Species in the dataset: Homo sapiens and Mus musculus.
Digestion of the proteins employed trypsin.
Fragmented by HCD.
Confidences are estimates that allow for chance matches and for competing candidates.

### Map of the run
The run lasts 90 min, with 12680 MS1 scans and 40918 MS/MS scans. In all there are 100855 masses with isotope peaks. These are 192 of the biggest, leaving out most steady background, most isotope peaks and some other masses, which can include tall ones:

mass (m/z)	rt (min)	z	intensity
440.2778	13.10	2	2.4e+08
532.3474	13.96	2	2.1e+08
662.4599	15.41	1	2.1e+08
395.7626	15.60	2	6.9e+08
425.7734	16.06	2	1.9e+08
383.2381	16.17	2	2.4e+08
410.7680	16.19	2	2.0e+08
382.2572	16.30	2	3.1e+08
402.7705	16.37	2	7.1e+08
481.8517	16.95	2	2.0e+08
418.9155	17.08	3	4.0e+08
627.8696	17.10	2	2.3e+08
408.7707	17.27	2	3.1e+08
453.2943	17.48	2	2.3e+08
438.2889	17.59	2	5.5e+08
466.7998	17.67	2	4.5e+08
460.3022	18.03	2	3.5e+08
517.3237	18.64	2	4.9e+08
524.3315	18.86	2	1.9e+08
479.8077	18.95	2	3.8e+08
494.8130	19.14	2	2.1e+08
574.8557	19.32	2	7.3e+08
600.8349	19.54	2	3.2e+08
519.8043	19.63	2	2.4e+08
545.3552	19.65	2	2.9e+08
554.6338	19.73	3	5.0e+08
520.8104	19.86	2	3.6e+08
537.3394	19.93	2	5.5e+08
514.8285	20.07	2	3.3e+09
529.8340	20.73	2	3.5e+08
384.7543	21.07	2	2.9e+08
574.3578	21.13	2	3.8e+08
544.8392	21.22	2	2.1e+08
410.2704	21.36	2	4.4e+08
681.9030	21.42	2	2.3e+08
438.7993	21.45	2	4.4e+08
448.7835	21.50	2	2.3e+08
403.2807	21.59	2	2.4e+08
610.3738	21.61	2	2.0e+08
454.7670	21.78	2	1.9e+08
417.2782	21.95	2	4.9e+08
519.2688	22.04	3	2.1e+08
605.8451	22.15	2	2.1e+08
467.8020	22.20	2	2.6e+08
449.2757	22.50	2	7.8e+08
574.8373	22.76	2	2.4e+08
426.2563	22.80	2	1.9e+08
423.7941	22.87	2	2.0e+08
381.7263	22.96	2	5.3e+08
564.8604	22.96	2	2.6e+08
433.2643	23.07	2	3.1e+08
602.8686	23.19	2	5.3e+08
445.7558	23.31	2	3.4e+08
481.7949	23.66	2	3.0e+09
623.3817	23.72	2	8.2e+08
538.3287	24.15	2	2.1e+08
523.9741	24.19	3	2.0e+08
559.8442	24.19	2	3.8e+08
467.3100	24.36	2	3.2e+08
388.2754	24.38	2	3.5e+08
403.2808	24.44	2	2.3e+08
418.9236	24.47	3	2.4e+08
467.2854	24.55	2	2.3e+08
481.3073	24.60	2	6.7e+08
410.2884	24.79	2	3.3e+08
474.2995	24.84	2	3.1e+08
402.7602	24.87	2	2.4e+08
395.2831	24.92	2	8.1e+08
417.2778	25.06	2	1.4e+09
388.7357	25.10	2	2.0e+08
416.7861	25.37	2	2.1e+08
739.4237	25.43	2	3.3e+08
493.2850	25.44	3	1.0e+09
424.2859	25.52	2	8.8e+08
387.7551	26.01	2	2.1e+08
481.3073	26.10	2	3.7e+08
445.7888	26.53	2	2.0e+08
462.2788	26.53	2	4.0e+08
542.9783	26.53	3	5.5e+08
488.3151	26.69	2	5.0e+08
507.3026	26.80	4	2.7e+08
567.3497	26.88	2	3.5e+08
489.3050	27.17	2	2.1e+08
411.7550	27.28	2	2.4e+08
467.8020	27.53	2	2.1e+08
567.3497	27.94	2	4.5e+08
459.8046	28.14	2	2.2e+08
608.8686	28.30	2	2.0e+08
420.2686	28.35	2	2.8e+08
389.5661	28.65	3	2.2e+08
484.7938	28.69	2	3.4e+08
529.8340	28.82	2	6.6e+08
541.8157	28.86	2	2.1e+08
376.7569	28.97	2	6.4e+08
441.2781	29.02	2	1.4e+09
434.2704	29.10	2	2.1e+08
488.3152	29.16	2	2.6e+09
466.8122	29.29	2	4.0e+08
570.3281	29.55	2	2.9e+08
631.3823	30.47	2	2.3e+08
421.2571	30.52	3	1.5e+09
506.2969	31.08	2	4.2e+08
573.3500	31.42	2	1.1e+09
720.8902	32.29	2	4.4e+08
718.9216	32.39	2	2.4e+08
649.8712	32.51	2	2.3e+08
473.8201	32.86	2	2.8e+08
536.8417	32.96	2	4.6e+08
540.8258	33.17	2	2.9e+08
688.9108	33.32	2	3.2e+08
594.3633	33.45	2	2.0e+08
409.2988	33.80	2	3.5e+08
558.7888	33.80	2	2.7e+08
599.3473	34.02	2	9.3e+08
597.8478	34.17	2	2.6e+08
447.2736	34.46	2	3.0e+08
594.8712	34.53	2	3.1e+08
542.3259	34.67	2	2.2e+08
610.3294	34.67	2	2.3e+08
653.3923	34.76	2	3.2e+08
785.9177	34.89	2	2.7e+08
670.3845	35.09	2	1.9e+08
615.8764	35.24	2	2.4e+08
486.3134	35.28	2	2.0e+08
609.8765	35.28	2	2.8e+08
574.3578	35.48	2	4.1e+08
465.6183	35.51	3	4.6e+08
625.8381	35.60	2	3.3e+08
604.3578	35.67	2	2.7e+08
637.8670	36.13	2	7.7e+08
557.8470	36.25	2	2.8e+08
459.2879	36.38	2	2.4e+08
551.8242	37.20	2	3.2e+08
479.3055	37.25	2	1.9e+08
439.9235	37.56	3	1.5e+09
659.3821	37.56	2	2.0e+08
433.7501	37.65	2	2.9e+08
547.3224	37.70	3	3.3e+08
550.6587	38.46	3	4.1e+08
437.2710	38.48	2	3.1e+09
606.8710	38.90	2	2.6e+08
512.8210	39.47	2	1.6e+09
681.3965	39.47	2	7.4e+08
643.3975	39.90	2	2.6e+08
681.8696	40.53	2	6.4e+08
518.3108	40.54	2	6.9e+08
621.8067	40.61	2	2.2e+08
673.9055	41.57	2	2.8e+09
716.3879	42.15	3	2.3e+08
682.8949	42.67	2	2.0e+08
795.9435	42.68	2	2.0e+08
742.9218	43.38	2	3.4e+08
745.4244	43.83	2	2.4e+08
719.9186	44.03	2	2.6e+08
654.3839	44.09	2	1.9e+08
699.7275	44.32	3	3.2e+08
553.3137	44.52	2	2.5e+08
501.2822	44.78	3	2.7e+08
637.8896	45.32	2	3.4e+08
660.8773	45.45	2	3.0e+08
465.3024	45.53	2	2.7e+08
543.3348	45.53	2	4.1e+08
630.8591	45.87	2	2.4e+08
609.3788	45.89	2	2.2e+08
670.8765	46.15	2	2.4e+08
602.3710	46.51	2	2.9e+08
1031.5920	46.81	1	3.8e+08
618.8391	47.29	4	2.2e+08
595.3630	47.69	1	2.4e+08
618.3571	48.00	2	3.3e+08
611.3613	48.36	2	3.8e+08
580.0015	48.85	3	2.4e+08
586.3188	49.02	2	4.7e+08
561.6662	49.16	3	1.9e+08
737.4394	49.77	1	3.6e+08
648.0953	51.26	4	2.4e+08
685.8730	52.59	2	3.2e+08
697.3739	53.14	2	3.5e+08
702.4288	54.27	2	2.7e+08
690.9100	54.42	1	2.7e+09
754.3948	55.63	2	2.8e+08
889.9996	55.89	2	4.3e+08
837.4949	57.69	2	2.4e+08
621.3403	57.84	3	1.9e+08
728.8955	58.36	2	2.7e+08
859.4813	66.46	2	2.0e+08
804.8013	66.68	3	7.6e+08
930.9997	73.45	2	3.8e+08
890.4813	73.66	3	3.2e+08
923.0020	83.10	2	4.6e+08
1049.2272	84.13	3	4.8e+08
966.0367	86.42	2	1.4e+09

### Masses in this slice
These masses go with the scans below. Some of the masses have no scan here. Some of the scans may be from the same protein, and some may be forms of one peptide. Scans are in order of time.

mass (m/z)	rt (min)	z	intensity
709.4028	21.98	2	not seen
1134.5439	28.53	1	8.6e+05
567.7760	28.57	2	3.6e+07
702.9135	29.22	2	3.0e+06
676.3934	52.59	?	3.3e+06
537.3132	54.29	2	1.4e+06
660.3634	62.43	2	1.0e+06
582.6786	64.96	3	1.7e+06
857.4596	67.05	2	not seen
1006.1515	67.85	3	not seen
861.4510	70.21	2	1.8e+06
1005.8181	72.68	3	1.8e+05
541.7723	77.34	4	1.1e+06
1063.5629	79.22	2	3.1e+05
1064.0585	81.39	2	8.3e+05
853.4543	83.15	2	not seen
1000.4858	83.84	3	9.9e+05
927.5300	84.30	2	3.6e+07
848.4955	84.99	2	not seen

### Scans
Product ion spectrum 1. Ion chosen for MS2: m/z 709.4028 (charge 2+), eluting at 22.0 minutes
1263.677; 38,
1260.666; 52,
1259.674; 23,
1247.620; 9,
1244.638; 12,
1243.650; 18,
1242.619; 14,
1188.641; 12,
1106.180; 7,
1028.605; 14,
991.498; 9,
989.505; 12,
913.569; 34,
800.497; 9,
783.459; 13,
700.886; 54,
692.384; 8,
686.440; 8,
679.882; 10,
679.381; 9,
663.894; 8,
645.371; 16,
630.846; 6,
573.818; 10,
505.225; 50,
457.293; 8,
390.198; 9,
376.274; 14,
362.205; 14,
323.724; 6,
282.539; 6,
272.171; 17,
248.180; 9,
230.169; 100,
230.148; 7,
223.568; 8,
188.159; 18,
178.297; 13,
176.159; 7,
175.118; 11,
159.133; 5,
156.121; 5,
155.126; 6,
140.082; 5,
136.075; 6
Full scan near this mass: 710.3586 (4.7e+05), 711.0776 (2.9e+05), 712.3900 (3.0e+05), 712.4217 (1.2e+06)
Ion assignments: 175.118 [y1 +R], 272.171 [y2 +P], 686.440 [y4 +GK(+229.16)], 800.497 [y5 +N], 913.569 [y6 +L], 457.293 [y6^2+], 1028.605 [y7 +D], 390.198 [b1 +(+229.16)-C(+57.02)], 505.225 [b2 +D], 573.818 [b6^2+], 783.459 [y5-17], 362.205 [a1], 700.886 [precursor-17^2+], 230.169 [tag ion]
Proposed sequence: (+229.16)-C(+57.02)DLNGK(+229.16)PR [near certain]
Protein: Protein OS-9 (Os9, Q8K2C7)

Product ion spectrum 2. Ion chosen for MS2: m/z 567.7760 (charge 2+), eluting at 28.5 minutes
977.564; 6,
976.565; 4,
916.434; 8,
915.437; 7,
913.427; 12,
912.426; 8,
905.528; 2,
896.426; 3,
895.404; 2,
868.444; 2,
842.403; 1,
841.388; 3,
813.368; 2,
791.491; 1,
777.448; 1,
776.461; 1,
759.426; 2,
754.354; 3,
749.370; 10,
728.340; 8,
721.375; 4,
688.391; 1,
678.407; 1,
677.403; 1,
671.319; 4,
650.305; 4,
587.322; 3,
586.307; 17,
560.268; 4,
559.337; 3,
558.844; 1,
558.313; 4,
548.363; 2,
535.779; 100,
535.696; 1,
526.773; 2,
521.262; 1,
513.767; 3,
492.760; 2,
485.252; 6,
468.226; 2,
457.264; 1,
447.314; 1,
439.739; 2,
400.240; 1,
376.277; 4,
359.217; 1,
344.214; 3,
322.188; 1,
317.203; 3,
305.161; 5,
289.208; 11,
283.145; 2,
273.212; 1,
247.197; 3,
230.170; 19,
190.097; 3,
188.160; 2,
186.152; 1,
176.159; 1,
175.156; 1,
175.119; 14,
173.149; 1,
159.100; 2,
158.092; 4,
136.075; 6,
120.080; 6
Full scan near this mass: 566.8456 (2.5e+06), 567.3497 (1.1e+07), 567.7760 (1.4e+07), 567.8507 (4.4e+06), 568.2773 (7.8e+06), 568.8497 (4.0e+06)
Ion assignments: 175.119 [y1 +R], 322.188 [y2 +F], 485.252 [y3 +Y], 671.319 [y5 +GE], 317.203 [b1 +(+229.16)-S], 521.262 [b3 +M(+15.99)G], 650.305 [b4 +E], 813.368 [b5 +Y], 158.092 [y1-17], 305.161 [y2-17], 468.226 [y3-17], 754.354 [y6-64], 400.240 [b2-64], 457.264 [b3-64], 586.307 [b4-64], 749.370 [b5-64], 289.208 [a1], 535.779 [precursor-64^2+], 120.080 [imm F], 136.075 [imm Y], 230.170 [tag ion]
Proposed sequence: (+229.16)-SM(+15.99)GEYFR [near certain]
Protein: ATP synthase F(1) complex subunit alpha, mitochondrial (Atp5f1a, Q03265)

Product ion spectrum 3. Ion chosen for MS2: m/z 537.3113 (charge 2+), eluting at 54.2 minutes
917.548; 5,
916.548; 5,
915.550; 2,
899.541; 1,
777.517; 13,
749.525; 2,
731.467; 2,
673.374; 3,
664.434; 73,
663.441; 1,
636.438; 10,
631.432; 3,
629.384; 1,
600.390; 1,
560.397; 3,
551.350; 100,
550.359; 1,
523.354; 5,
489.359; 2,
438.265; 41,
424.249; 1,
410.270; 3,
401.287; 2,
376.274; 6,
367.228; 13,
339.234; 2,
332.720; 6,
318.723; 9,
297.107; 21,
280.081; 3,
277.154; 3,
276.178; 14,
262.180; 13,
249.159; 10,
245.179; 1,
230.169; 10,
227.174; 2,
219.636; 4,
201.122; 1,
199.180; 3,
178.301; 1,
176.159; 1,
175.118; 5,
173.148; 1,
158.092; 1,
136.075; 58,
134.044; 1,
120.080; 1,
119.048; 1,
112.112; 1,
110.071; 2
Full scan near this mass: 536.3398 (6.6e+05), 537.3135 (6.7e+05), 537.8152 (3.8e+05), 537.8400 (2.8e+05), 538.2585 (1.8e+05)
Ion assignments: 134.044 [y1 +D], 297.107 [y2 +Y], 367.228 [b1 +(+229.16)-H], 438.265 [b2 +A], 551.350 [b3 +L], 664.434 [b4 +I], 332.720 [b4^2+], 777.517 [b5 +I], 339.234 [a1], 410.270 [a2], 523.354 [a3], 636.438 [a4], 749.525 [a5], 199.180 [int. LI-28], 227.174 [int. LI], 249.159 [int. IY-28], 277.154 [int. IY], 110.071 [imm H], 136.075 [imm Y], 230.169 [tag ion]
Proposed sequence: (+229.16)-HALIIYD [near certain]
Protein: ATP synthase F(1) complex subunit alpha, mitochondrial (Atp5f1a, Q03265)

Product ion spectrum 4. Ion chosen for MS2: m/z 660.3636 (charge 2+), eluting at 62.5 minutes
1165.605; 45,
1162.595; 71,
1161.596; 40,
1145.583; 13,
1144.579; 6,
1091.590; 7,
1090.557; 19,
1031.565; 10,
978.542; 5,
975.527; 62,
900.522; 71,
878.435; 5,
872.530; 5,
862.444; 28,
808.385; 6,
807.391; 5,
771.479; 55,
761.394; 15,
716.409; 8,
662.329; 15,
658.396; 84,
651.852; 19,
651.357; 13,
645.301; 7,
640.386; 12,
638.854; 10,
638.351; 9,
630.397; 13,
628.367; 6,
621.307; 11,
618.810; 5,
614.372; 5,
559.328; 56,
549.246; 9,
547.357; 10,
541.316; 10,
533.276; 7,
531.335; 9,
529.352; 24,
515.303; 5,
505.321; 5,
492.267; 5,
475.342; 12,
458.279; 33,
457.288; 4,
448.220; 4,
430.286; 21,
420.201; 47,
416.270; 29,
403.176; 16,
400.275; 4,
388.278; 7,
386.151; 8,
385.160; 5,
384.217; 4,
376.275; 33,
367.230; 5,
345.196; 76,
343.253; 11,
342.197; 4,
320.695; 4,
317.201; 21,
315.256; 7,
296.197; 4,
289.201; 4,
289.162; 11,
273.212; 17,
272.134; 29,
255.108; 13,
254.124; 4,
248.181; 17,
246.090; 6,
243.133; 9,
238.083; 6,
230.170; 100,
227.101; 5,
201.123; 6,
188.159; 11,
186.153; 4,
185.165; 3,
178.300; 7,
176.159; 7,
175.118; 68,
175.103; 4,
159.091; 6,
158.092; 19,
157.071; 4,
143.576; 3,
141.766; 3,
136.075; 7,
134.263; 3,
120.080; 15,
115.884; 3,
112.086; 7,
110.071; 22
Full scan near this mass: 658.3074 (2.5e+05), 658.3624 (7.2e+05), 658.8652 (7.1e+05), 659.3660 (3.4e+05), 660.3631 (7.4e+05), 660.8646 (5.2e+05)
Ion assignments: 175.118 [y1 +R], 289.162 [y2 +N], 420.201 [y3 +M], 549.246 [y4 +E], 662.329 [y5 +L], 761.394 [y6 +V], 862.444 [y7 +T], 975.527 [y8 +L], 345.196 [b1 +(+229.16)-D], 458.279 [b2 +L], 559.328 [b3 +T], 658.396 [b4 +V], 771.479 [b5 +L], 900.522 [b6 +E], 1031.565 [b7 +M], 158.092 [y1-17], 272.134 [y2-17], 403.176 [y3-17], 645.301 [y5-17], 541.316 [b3-18], 640.386 [b4-18], 317.201 [a1], 430.286 [a2], 531.335 [a3], 630.397 [a4], 872.530 [a6], 651.357 [precursor-18^2+], 651.852 [precursor-17^2+], 201.123 [int. TV], 243.133 [int. LE], 246.090 [int. MN], 112.086 [imm R-17], 230.170 [tag ion]
Proposed sequence: (+229.16)-DLTVLEMNR [near certain]
Protein: Protein OS-9 (Os9, Q8K2C7)

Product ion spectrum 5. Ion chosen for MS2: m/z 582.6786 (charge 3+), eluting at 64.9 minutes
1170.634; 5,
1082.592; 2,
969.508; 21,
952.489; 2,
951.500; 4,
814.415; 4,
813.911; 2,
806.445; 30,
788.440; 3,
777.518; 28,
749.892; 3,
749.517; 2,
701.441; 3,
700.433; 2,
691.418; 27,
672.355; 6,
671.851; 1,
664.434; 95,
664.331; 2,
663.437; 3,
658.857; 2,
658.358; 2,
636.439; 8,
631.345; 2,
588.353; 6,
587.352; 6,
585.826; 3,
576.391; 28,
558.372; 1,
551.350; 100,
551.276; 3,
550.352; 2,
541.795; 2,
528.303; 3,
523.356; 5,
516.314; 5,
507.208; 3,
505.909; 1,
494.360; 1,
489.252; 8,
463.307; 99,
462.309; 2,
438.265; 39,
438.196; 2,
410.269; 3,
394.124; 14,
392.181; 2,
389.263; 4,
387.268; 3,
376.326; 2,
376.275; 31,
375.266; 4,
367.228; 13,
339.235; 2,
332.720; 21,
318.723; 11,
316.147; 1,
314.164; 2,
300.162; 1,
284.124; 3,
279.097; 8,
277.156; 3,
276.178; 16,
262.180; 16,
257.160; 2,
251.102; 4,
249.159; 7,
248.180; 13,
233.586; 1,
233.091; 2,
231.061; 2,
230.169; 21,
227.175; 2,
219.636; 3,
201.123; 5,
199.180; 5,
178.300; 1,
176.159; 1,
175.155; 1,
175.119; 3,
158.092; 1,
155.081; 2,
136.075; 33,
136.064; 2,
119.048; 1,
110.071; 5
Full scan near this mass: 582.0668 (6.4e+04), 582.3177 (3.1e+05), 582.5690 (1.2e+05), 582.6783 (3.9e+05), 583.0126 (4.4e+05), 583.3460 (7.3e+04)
Relative to scan 3, this peptide measures about 672.41 Da heavier. Shared peaks include scan 3's b1, b2, b3, b4, b4^2+ and b5. Moved by the same mass: scan 3's y1 to 806.445 (y5 here), y2 to 969.508 (y6 here).
Ion assignments: 376.275 [y1 +K(+229.16)], 463.307 [y2 +S], 576.391 [y3 +L], 691.418 [y4 +D], 806.445 [y5 +D], 969.508 [y6 +Y], 1082.592 [y7 +I], 541.795 [y7^2+], 367.228 [b1 +(+229.16)-H], 438.265 [b2 +A], 219.636 [b2^2+], 551.350 [b3 +L], 276.178 [b3^2+], 664.434 [b4 +I], 332.720 [b4^2+], 777.518 [b5 +I], 389.263 [b5^2+], 528.303 [b7^2+ +YD], 1170.634 [b8 +D], 585.826 [b8^2+], 788.440 [y5-18], 951.500 [y6-18], 952.489 [y6-17], 339.235 [a1], 410.269 [a2], 523.356 [a3], 636.439 [a4], 749.517 [a5], 199.180 [int. LI-28], 201.123 [int. LS], 227.175 [int. LI], 231.061 [int. DD], 249.159 [int. IY-28], 251.102 [int. YD-28], 277.156 [int. IY], 279.097 [int. YD], 316.147 [int. DLS], 392.181 [int. IYD], 394.124 [int. YDD], 507.208 [int. IYDD], 110.071 [imm H], 136.075 [imm Y], 230.169 [tag ion]
Proposed sequence: (+229.16)-HALIIYDDLSK(+229.16) [near certain]
Protein: ATP synthase F(1) complex subunit alpha, mitochondrial (Atp5f1a, Q03265)

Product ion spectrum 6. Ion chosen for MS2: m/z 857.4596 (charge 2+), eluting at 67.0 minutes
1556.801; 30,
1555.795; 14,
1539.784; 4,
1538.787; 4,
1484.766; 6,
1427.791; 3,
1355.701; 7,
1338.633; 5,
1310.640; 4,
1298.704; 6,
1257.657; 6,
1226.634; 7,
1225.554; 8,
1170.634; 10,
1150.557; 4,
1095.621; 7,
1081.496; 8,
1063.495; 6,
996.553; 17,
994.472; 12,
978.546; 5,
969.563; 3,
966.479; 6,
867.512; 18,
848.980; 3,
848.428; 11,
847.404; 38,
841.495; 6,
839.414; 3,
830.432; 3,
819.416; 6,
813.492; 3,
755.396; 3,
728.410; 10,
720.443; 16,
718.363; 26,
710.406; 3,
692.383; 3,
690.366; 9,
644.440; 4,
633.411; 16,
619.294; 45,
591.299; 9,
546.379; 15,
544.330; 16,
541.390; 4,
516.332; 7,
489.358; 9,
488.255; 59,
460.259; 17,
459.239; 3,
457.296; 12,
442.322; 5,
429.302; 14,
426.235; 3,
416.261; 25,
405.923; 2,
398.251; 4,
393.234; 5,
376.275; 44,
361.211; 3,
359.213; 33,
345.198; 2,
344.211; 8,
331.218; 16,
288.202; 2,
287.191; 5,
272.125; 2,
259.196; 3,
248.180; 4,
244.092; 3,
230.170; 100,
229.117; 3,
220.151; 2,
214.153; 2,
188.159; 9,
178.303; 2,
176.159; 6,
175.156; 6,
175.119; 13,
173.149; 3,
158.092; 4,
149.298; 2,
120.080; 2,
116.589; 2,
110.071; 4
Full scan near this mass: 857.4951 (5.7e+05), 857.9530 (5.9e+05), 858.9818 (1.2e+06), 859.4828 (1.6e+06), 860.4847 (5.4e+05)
Ion assignments: 376.275 [y1 +K(+229.16)], 489.358 [y2 +L], 546.379 [y3 +G], 633.411 [y4 +S], 720.443 [y5 +S], 867.512 [y6 +F], 996.553 [y7 +E], 1095.621 [y8 +V], 1355.701 [y10 +EM], 359.213 [b1 +(+229.16)-E], 488.255 [b2 +E], 619.294 [b3 +M], 718.363 [b4 +V], 847.404 [b5 +E], 994.472 [b6 +F], 1081.496 [b7 +S], 1225.554 [b9 +SG], 1338.633 [b10 +L], 978.546 [y7-18], 1063.495 [b7-18], 331.218 [a1], 460.259 [a2], 591.299 [a3], 690.366 [a4], 966.479 [a6], 1310.640 [a10], 229.117 [int. VE], 120.080 [imm F], 230.170 [tag ion]
Proposed sequence: (+229.16)-EEMVEFSSGLK(+229.16) [near certain]
Protein: ATP synthase F(1) complex subunit alpha, mitochondrial (Atp5f1a, Q03265)

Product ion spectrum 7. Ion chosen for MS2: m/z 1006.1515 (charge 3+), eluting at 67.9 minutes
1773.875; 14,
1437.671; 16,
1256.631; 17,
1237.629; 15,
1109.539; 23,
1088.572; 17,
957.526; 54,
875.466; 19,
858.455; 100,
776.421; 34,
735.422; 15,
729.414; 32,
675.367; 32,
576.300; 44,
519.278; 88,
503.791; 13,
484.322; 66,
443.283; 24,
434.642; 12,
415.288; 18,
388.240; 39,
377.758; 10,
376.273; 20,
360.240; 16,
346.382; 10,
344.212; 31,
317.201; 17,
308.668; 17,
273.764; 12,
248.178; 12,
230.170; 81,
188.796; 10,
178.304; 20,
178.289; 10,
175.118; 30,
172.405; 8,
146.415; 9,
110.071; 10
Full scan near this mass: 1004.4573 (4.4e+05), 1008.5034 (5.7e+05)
Ion assignments: 175.118 [y1 +R], 484.322 [y4 +PVI], 735.422 [y6 +NH], 1109.539 [y9 +NME], 317.201 [b1 +(+229.16)-S], 388.240 [b2 +A], 519.278 [b3 +M], 729.414 [b5 +PI], 858.455 [b6 +E], 957.526 [b7 +V], 1088.572 [b8 +M], 360.240 [a2], 110.071 [imm H], 230.170 [tag ion]
Proposed sequence: (+229.16)-SAMPIEVMM(+15.99)NETAQQNMENHPVIR isolated at M+1 [likely]; or (+229.16)-SAMPIEVMMNETAQQNM(+15.99)ENHPVIR isolated at M+1 [long shot]; or (+229.16)-SAMPIEVM(+15.99)MNETAQQNMENHPVIR isolated at M+1 [long shot]
Protein: Cleavage stimulation factor subunit 1 (Cstf1, Q99LC2)

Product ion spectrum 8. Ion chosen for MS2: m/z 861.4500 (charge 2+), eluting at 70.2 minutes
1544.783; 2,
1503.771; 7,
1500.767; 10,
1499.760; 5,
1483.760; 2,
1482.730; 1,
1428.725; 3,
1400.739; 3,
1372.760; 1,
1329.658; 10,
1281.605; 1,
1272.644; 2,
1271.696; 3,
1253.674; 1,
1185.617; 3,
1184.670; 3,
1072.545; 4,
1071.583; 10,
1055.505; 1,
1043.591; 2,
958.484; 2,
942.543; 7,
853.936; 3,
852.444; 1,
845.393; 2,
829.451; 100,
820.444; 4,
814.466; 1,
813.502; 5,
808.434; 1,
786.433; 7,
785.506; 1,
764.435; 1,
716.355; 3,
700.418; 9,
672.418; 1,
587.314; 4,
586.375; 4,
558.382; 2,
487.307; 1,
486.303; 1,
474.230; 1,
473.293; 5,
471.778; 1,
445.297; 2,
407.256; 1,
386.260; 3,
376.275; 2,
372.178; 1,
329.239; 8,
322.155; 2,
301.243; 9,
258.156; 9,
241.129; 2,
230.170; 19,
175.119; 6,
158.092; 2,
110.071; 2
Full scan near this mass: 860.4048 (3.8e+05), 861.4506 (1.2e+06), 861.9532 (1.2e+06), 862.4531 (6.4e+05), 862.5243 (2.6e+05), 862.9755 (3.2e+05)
Ion assignments: 175.119 [y1 +R], 322.155 [y2 +M(+15.99)], 329.239 [b1 +(+229.16)-V], 386.260 [b2 +G], 473.293 [b3 +S], 586.375 [b4 +L], 700.418 [b5 +N], 813.502 [b6 +L], 942.543 [b7 +E], 1071.583 [b8 +E], 1184.670 [b9 +L], 1271.696 [b10 +S], 1400.739 [b11 +E], 158.092 [y1-17], 258.156 [y2-64], 474.230 [y4-64], 587.314 [y5-64], 716.355 [y6-64], 845.393 [y7-64], 958.484 [y8-64], 1185.617 [y10-64], 1272.644 [y11-64], 1329.658 [y12-64], 301.243 [a1], 445.297 [a3], 558.382 [a4], 672.418 [a5], 785.506 [a6], 1043.591 [a8], 829.451 [precursor-64^2+], 852.444 [precursor-18^2+], 372.178 [int. LEE], 230.170 [tag ion]
Proposed sequence: (+229.16)-VGSLNLEELSEM(+15.99)R [near certain]
Protein: Protein OS-9 (Os9, Q8K2C7)

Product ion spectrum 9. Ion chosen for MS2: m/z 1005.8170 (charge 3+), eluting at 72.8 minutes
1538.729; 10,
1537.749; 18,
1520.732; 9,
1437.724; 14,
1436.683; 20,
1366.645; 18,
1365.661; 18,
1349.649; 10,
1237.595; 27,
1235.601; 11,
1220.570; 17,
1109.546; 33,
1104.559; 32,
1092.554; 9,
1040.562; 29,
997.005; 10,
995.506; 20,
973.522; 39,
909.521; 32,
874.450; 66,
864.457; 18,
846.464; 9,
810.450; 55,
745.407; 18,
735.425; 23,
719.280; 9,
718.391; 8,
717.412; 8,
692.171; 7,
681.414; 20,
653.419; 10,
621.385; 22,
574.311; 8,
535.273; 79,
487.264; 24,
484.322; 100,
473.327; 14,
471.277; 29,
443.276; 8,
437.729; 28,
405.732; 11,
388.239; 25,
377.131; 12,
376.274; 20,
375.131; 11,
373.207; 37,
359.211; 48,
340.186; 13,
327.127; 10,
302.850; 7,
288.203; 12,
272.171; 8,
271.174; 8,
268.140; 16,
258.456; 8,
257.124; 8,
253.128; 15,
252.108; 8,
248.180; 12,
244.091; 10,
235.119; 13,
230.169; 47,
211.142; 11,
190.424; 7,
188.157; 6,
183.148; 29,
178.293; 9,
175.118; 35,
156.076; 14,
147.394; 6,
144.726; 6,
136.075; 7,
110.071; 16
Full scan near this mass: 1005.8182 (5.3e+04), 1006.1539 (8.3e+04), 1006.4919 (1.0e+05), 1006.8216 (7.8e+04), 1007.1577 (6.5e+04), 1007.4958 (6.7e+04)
Ion assignments: 175.118 [y1 +R], 288.203 [y2 +I], 484.322 [y4 +PV], 621.385 [y5 +H], 735.425 [y6 +N], 864.457 [y7 +E], 995.506 [y8 +M], 1109.546 [y9 +N], 1237.595 [y10 +Q], 1365.661 [y11 +Q], 1436.683 [y12 +A], 1537.749 [y13 +T], 388.239 [b2 +(+229.16)-SA], 535.273 [b3 +M(+15.99)], 745.407 [b5 +PI], 874.450 [b6 +E], 973.522 [b7 +V], 1104.559 [b8 +M], 1235.601 [b9 +M], 1349.649 [b10 +N], 271.174 [y2-17], 718.391 [y6-17], 846.464 [y7-18], 1220.570 [y10-17], 1520.732 [y13-17], 471.277 [b3-64], 681.414 [b5-64], 810.450 [b6-64], 909.521 [b7-64], 1040.562 [b8-64], 717.412 [a5], 183.148 [int. PI-28], 211.142 [int. PI], 235.119 [int. HP], 244.091 [int. NE], 252.108 [int. NH], 257.124 [int. QQ], 340.186 [int. PIE], 375.131 [int. MNE], 377.131 [int. MMN], 110.071 [imm H], 230.169 [tag ion]
Proposed sequence: (+229.16)-SAM(+15.99)PIEVMMNETAQQNMENHPVIR [near certain]
Protein: Cleavage stimulation factor subunit 1 (Cstf1, Q99LC2)

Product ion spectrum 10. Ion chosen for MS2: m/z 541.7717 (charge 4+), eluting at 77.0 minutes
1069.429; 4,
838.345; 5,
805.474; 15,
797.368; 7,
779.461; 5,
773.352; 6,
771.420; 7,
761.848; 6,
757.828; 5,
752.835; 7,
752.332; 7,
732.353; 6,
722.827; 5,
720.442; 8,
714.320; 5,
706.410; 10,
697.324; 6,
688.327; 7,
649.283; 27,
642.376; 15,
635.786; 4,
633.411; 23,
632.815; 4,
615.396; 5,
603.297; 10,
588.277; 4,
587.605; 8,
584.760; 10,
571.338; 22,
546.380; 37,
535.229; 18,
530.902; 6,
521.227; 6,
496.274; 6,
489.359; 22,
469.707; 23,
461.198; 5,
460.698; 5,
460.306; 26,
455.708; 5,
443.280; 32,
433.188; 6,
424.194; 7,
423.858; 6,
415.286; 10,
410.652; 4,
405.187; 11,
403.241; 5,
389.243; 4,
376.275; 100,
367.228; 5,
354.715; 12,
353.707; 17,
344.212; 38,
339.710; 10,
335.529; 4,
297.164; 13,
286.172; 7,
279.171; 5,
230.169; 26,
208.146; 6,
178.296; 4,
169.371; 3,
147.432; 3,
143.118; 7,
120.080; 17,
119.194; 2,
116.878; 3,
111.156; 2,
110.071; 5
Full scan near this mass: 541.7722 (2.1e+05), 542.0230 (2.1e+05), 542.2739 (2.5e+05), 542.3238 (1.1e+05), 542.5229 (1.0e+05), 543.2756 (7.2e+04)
Relative to scan 6, the neutral mass is about 450.15 Da heavier. Recurring here: that scan's y1, y2, y3, y4 and y5.
Ion assignments: 376.275 [y1 +K(+229.16)], 489.359 [y2 +L], 546.380 [y3 +G], 633.411 [y4 +S], 720.442 [y5 +S], 697.324 [y10^2+], 761.848 [y11^2+ +E], 797.368 [y12^2+ +A], 344.212 [b1 +(+229.16)-N], 443.280 [b2 +V], 571.338 [b3 +Q], 642.376 [b4 +A], 771.420 [b5 +E], 615.396 [y4-18], 688.327 [y10-18^2+], 415.286 [a2], 120.080 [imm F], 230.169 [tag ion]
Proposed sequence: (+229.16)-NVQAEEMVEFSSGLK(+229.16), carrying a calcium ion in place of two protons (+37.947 Da) at an undetermined site [very likely]
Protein: ATP synthase F(1) complex subunit alpha, mitochondrial (Atp5f1a, Q03265)

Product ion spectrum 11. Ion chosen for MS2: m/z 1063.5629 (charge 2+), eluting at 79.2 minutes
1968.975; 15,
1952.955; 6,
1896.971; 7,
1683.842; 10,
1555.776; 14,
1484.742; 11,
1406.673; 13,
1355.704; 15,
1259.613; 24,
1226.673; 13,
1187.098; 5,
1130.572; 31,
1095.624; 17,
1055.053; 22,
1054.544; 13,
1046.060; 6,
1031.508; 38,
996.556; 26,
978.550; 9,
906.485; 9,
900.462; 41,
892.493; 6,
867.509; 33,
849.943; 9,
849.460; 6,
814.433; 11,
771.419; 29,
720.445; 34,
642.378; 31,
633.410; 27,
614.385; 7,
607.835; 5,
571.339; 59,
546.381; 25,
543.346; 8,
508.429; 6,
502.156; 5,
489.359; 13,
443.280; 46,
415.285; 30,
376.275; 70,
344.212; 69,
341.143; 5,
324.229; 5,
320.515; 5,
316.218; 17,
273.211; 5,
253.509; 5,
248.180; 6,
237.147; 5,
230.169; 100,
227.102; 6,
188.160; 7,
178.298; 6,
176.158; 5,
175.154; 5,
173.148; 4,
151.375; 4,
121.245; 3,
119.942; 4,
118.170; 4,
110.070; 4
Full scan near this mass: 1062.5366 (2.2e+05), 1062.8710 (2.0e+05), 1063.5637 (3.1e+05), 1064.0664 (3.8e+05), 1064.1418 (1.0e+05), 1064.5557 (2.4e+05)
Compared with scan 10, this peptide measures about 37.95 Da lighter. Recurring here: that scan's b3, b4, b5, y1, y2, y3, y4 and y5.
Ion assignments: 376.275 [y1 +K(+229.16)], 489.359 [y2 +L], 546.381 [y3 +G], 633.410 [y4 +S], 720.445 [y5 +S], 867.509 [y6 +F], 996.556 [y7 +E], 1095.624 [y8 +V], 1226.673 [y9 +M], 1355.704 [y10 +E], 1484.742 [y11 +E], 1555.776 [y12 +A], 1683.842 [y13 +Q], 344.212 [b1 +(+229.16)-N], 443.280 [b2 +V], 571.339 [b3 +Q], 642.378 [b4 +A], 771.419 [b5 +E], 900.462 [b6 +E], 1031.508 [b7 +M], 1130.572 [b8 +V], 1259.613 [b9 +E], 1406.673 [b10 +F], 978.550 [y7-18], 316.218 [a1], 415.285 [a2], 543.346 [a3], 614.385 [a4], 1055.053 [precursor-17^2+], 230.169 [tag ion]
Proposed sequence: (+229.16)-NVQAEEMVEFSSGLK(+229.16) [near certain]
Protein: ATP synthase F(1) complex subunit alpha, mitochondrial (Atp5f1a, Q03265)

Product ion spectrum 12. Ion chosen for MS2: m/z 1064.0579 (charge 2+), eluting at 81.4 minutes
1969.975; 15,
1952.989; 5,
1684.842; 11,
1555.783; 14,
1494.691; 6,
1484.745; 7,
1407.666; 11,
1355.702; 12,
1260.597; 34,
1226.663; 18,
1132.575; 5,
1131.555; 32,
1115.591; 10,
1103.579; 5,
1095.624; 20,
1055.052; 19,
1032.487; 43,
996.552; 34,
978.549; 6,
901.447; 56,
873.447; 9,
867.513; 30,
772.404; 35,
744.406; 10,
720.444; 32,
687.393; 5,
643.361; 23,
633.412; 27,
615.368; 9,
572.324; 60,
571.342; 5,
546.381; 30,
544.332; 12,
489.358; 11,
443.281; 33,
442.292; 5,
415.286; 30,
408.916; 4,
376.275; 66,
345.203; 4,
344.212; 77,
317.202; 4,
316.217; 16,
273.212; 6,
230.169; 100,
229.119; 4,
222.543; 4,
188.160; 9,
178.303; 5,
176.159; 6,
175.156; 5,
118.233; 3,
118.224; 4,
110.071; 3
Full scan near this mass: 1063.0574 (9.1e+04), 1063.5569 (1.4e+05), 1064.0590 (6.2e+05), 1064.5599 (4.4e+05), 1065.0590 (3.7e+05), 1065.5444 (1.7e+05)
Relative to scan 11, the neutral mass is about 0.99 Da heavier. Shared peaks include that scan's y5, y6, y7, y8, y9, y10, y11 and y12. Shifted by that mass: scan 11's b3 to 572.324, b4 to 643.361, b5 to 772.404, b6 to 901.447, b7 to 1032.487.
Ion assignments: 376.275 [y1 +K(+229.16)], 489.358 [y2 +L], 546.381 [y3 +G], 633.412 [y4 +S], 720.444 [y5 +S], 867.513 [y6 +F], 996.552 [y7 +E], 1095.624 [y8 +V], 1226.663 [y9 +M], 1355.702 [y10 +E], 1484.745 [y11 +E], 1555.783 [y12 +A], 1684.842 [y13 +Q(+0.98)], 344.212 [b1 +(+229.16)-N], 443.281 [b2 +V], 572.324 [b3 +Q(+0.98)], 643.361 [b4 +A], 772.404 [b5 +E], 901.447 [b6 +E], 1032.487 [b7 +M], 1131.555 [b8 +V], 1260.597 [b9 +E], 1407.666 [b10 +F], 1494.691 [b11 +S], 978.549 [y7-18], 316.217 [a1], 415.286 [a2], 544.332 [a3], 615.368 [a4], 744.406 [a5], 873.447 [a6], 1055.052 [precursor-18^2+], 229.119 [int. VQ(+0.98)], 230.169 [tag ion]
Proposed sequence: (+229.16)-NVQ(+0.98)AEEMVEFSSGLK(+229.16) [near certain]
Protein: ATP synthase F(1) complex subunit alpha, mitochondrial (Atp5f1a, Q03265)

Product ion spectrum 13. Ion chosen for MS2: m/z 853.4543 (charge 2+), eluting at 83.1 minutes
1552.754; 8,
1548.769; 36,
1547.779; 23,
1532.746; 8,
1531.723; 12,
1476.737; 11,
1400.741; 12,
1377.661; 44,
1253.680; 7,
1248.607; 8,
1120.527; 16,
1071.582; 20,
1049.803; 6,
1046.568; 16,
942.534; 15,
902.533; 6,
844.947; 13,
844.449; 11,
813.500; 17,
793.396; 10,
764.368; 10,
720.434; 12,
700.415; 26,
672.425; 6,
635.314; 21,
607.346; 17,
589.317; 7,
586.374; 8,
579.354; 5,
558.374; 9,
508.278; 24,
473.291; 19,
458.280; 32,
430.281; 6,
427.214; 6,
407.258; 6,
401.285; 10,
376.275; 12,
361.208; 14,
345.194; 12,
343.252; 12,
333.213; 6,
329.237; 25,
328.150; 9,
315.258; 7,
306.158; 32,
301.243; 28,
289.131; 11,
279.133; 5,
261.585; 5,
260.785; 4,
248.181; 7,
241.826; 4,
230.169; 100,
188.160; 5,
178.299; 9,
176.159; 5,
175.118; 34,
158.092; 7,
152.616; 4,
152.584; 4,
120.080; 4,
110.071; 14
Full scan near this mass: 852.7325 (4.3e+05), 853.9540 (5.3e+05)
Relative to scan 8, this peptide measures about 15.99 Da lighter. Shared peaks include scan 8's b3, b4, b5, b6, b7, b8, b11 and y1. Moved by the same mass: that scan's y2 to 306.158.
Ion assignments: 175.118 [y1 +R], 306.158 [y2 +M], 635.314 [y5 +LSE], 1120.527 [y9], 1377.661 [y12 +GSL], 329.237 [b1 +(+229.16)-V], 473.291 [b3 +GS], 586.374 [b4 +L], 700.415 [b5 +N], 813.500 [b6 +L], 942.534 [b7 +E], 1071.582 [b8 +E], 1400.741 [b11 +LSE], 158.092 [y1-17], 289.131 [y2-17], 1253.680 [b10-18], 301.243 [a1], 558.374 [a4], 672.425 [a5], 844.449 [precursor-18^2+], 230.169 [tag ion], 844.947 [precursor-18^2+ 13C]
Proposed sequence: (+229.16)-VGSLNLEELSEMR [near certain]
Protein: Protein OS-9 (Os9, Q8K2C7)

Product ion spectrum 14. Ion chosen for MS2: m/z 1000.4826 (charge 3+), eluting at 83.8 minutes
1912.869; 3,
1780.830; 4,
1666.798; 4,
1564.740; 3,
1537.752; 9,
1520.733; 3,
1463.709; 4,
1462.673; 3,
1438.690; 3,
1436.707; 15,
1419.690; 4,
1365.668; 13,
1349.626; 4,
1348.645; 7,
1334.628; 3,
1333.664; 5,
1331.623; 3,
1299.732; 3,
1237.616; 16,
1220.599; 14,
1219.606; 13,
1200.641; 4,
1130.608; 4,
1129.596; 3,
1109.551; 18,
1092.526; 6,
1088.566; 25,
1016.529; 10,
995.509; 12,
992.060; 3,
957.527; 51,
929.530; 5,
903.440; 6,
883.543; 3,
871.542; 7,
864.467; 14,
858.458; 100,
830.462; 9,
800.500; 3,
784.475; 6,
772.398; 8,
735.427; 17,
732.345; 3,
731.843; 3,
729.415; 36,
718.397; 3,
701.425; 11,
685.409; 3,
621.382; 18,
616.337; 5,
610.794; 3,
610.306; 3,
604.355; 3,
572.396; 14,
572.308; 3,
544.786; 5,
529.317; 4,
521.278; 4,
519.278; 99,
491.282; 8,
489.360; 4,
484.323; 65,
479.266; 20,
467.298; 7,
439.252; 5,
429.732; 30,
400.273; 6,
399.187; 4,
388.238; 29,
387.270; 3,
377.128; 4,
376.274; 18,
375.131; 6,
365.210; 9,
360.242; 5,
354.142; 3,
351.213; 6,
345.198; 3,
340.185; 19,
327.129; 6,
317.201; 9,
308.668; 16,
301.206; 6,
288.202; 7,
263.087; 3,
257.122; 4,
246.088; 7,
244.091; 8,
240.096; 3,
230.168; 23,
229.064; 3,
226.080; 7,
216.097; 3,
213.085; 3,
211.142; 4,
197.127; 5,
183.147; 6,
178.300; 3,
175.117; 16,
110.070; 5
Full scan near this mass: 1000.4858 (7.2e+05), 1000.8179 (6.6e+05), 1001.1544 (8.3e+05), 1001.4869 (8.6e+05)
Against scan 9, this peptide measures about 16.00 Da lighter. The peaks in common include that scan's y6, y7, y8, y9, y10, y11, y12 and y13. Moved by the same mass: scan 9's b3 to 519.278, b5 to 729.415, b6 to 858.458, b7 to 957.527, b8 to 1088.566.
Ion assignments: 175.117 [y1 +R], 288.202 [y2 +I], 387.270 [y3 +V], 484.323 [y4 +P], 621.382 [y5 +H], 735.427 [y6 +N], 864.467 [y7 +E], 995.509 [y8 +M], 1109.551 [y9 +N], 1237.616 [y10 +Q], 1365.668 [y11 +Q], 1436.707 [y12 +A], 1537.752 [y13 +T], 1666.798 [y14 +E], 1780.830 [y15 +N], 317.201 [b1 +(+229.16)-S], 388.238 [b2 +A], 519.278 [b3 +M], 616.337 [b4 +P], 729.415 [b5 +I], 858.458 [b6 +E], 957.527 [b7 +V], 1088.566 [b8 +M], 1219.606 [b9 +M], 1333.664 [b10 +N], 1462.673 [b11 +E], 467.298 [y4-17], 604.355 [y5-17], 718.397 [y6-17], 1092.526 [y9-17], 610.306 [y10-18^2+], 610.794 [y10-17^2+], 1348.645 [y11-17], 1419.690 [y12-17], 1520.733 [y13-17], 360.242 [a2], 491.282 [a3], 701.425 [a5], 830.462 [a6], 929.530 [a7], 183.147 [int. PI-28], 197.127 [int. PV], 211.142 [int. PI], 216.097 [int. NE-28], 226.080 [int. NE-18], 244.091 [int. NE], 246.088 [int. MN], 257.122 [int. QQ], 263.087 [int. MM], 340.185 [int. PIE], 375.131 [int. MNE], 377.128 [int. MMN], 439.252 [int. PIEV], 110.070 [imm H], 230.168 [tag ion]
Proposed sequence: (+229.16)-SAMPIEVMMNETAQQNMENHPVIR [near certain]
Protein: Cleavage stimulation factor subunit 1 (Cstf1, Q99LC2)

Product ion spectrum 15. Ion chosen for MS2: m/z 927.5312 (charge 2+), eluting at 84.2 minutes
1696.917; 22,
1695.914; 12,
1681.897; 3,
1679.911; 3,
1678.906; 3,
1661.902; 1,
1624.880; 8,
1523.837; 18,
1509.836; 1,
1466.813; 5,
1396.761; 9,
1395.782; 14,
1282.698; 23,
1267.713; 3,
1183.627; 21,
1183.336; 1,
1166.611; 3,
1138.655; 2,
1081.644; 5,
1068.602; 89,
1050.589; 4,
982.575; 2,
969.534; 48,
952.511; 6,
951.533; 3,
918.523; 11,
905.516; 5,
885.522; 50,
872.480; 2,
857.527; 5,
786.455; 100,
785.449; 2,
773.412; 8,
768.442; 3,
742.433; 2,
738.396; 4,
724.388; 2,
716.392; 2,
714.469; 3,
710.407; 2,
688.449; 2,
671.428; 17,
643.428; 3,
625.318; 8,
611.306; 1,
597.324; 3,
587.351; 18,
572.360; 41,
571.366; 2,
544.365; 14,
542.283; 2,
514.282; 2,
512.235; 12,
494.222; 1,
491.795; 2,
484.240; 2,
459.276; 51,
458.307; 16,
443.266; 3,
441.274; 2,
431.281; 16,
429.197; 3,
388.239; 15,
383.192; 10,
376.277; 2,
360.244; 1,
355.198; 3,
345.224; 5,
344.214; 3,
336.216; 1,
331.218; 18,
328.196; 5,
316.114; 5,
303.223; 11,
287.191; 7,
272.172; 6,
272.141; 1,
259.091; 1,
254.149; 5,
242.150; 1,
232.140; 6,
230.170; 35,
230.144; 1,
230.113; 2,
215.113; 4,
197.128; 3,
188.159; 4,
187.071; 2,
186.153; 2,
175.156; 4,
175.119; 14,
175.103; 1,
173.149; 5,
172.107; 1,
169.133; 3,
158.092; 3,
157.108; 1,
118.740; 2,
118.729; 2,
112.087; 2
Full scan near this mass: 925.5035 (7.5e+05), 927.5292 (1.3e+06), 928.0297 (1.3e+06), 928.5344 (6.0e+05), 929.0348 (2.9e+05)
Ion assignments: 175.119 [y1 +R], 232.140 [y2 +G], 345.224 [y3 +L], 458.307 [y4 +L], 587.351 [y5 +E], 716.392 [y6 +E], 773.412 [y7 +G], 872.480 [y8 +V], 969.534 [y9 +P], 1068.602 [y10 +V], 1183.627 [y11 +D], 1282.698 [y12 +V], 1395.782 [y13 +I], 1466.813 [y14 +A], 1523.837 [y15 +G], 331.218 [b1 +(+229.16)-T], 388.239 [b2 +G], 459.276 [b3 +A], 572.360 [b4 +I], 671.428 [b5 +V], 786.455 [b6 +D], 885.522 [b7 +V], 982.575 [b8 +P], 1081.644 [b9 +V], 1138.655 [b10 +G], 1267.713 [b11 +E], 1396.761 [b12 +E], 1509.836 [b13 +L], 157.108 [y1-18], 158.092 [y1-17], 215.113 [y2-17], 328.196 [y3-17], 951.533 [y9-18], 952.511 [y9-17], 1050.589 [y10-18], 1166.611 [y11-17], 768.442 [b6-18], 303.223 [a1], 360.244 [a2], 431.281 [a3], 544.365 [a4], 857.527 [a7], 918.523 [precursor-18^2+], 169.133 [int. VP-28], 187.071 [int. GE], 197.128 [int. VP], 242.150 [int. GAI], 254.149 [int. PVG], 259.091 [int. EE], 316.114 [int. GEE], 383.192 [int. PVGE], 429.197 [int. GEEL], 512.235 [int. PVGEE], 625.318 [int. PVGEEL], 112.087 [imm R-17], 230.170 [tag ion]
Proposed sequence: (+229.16)-TGAIVDVPVGEELLGR [near certain]
Protein: ATP synthase F(1) complex subunit alpha, mitochondrial (Atp5f1a, Q03265)

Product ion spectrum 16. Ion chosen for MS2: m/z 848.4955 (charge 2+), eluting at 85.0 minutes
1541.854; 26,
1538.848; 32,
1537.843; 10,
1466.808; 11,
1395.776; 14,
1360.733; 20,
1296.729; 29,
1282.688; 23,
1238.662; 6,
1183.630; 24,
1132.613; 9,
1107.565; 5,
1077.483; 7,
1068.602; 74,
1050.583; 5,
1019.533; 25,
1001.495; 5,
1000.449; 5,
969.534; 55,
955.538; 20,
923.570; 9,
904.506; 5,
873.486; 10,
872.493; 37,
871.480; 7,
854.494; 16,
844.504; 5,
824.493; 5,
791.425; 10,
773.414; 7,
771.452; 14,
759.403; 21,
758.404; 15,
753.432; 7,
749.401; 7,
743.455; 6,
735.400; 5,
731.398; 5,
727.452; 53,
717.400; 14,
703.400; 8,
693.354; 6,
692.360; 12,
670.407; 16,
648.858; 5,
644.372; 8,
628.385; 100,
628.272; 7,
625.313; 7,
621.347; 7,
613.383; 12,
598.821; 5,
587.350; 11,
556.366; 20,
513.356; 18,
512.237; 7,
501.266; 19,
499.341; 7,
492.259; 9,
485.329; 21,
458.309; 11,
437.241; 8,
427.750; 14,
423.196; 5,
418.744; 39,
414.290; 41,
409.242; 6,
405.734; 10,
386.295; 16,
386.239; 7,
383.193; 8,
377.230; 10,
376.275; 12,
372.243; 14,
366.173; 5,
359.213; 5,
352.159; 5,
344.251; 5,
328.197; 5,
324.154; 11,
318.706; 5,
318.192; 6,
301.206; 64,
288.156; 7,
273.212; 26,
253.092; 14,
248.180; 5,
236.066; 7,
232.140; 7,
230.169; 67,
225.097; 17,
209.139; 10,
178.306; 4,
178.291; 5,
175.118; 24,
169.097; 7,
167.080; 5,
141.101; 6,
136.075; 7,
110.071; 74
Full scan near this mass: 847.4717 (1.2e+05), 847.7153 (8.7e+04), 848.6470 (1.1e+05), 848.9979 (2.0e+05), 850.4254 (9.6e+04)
Relative to scan 15, this peptide measures about 158.07 Da lighter. The peaks in common include that scan's y4, y5, y7, y9, y10, y11, y12 and y13. Moved by the same mass: scan 15's b3 to 301.206 (b1 here), b4 to 414.290 (b2 here), b5 to 513.356 (b3 here), b6 to 628.385 (b4 here), b7 to 727.452 (b5 here).
Ion assignments: 175.118 [y1 +R], 232.140 [y2 +G], 458.309 [y4 +LL], 587.350 [y5 +E], 773.414 [y7 +GE], 969.534 [y9 +PV], 1068.602 [y10 +V], 1183.630 [y11 +D], 1282.688 [y12 +V], 1395.776 [y13 +I], 301.206 [b1 +(+229.16)-A], 414.290 [b2 +I], 513.356 [b3 +V], 628.385 [b4 +D], 727.452 [b5 +V], 923.570 [b7 +PV], 328.197 [y3-17], 1050.583 [y10-18], 273.212 [a1], 386.295 [a2], 383.193 [int. PVGE], 512.237 [int. PVGEE], 625.313 [int. PVGEEL], 230.169 [tag ion]
Proposed sequence: (+229.16)-AIVDVPVGEELLGR [near certain]
Protein: ATP synthase F(1) complex subunit alpha, mitochondrial (Atp5f1a, Q03265)

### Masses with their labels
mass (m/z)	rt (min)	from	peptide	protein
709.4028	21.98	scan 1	(+229.16)-C(+57.02)DLNGK(+229.16)PR	Os9
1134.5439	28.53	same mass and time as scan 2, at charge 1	(+229.16)-SM(+15.99)GEYFR	Atp5f1a
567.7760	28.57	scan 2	(+229.16)-SM(+15.99)GEYFR	Atp5f1a
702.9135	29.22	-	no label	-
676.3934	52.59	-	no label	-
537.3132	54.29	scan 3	(+229.16)-HALIIYD	Atp5f1a
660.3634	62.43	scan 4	(+229.16)-DLTVLEMNR	Os9
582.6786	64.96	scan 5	(+229.16)-HALIIYDDLSK(+229.16)	Atp5f1a
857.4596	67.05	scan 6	(+229.16)-EEMVEFSSGLK(+229.16)	Atp5f1a
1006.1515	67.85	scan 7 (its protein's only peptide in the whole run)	(+229.16)-SAMPIEVMM(+15.99)NETAQQNMENHPVIR isolated at M+1 (site uncertain)	Cstf1 (rests on one peptide)
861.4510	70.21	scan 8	(+229.16)-VGSLNLEELSEM(+15.99)R	Os9
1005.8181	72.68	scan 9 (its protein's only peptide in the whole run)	(+229.16)-SAM(+15.99)PIEVMMNETAQQNMENHPVIR	Cstf1 (rests on one peptide)
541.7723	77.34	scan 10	(+229.16)-NVQAEEMVEFSSGLK(+229.16) + a calcium ion in place of two protons (+37.947 Da) (site open)	Atp5f1a
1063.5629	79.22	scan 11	(+229.16)-NVQAEEMVEFSSGLK(+229.16)	Atp5f1a
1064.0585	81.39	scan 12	(+229.16)-NVQ(+0.98)AEEMVEFSSGLK(+229.16)	Atp5f1a
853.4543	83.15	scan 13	(+229.16)-VGSLNLEELSEMR	Os9
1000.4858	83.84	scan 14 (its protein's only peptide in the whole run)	(+229.16)-SAMPIEVMMNETAQQNMENHPVIR	Cstf1 (rests on one peptide)
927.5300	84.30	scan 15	(+229.16)-TGAIVDVPVGEELLGR	Atp5f1a
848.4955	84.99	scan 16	(+229.16)-AIVDVPVGEELLGR	Atp5f1a

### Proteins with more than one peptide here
- Scans 1, 4, 8 and 13: 3 peptides of Protein OS-9 (Os9, Q8K2C7). These scans cover residues 28-40, 181-188 and 561-569 of its 672 residues.
- Scans 2, 3, 5, 6, 10, 11, 12, 15 and 16: 7 peptides of ATP synthase F(1) complex subunit alpha, mitochondrial (Atp5f1a, Q03265). These scans cover residues 89-103, 134-149, 295-301 and 306-316 of its 553 residues.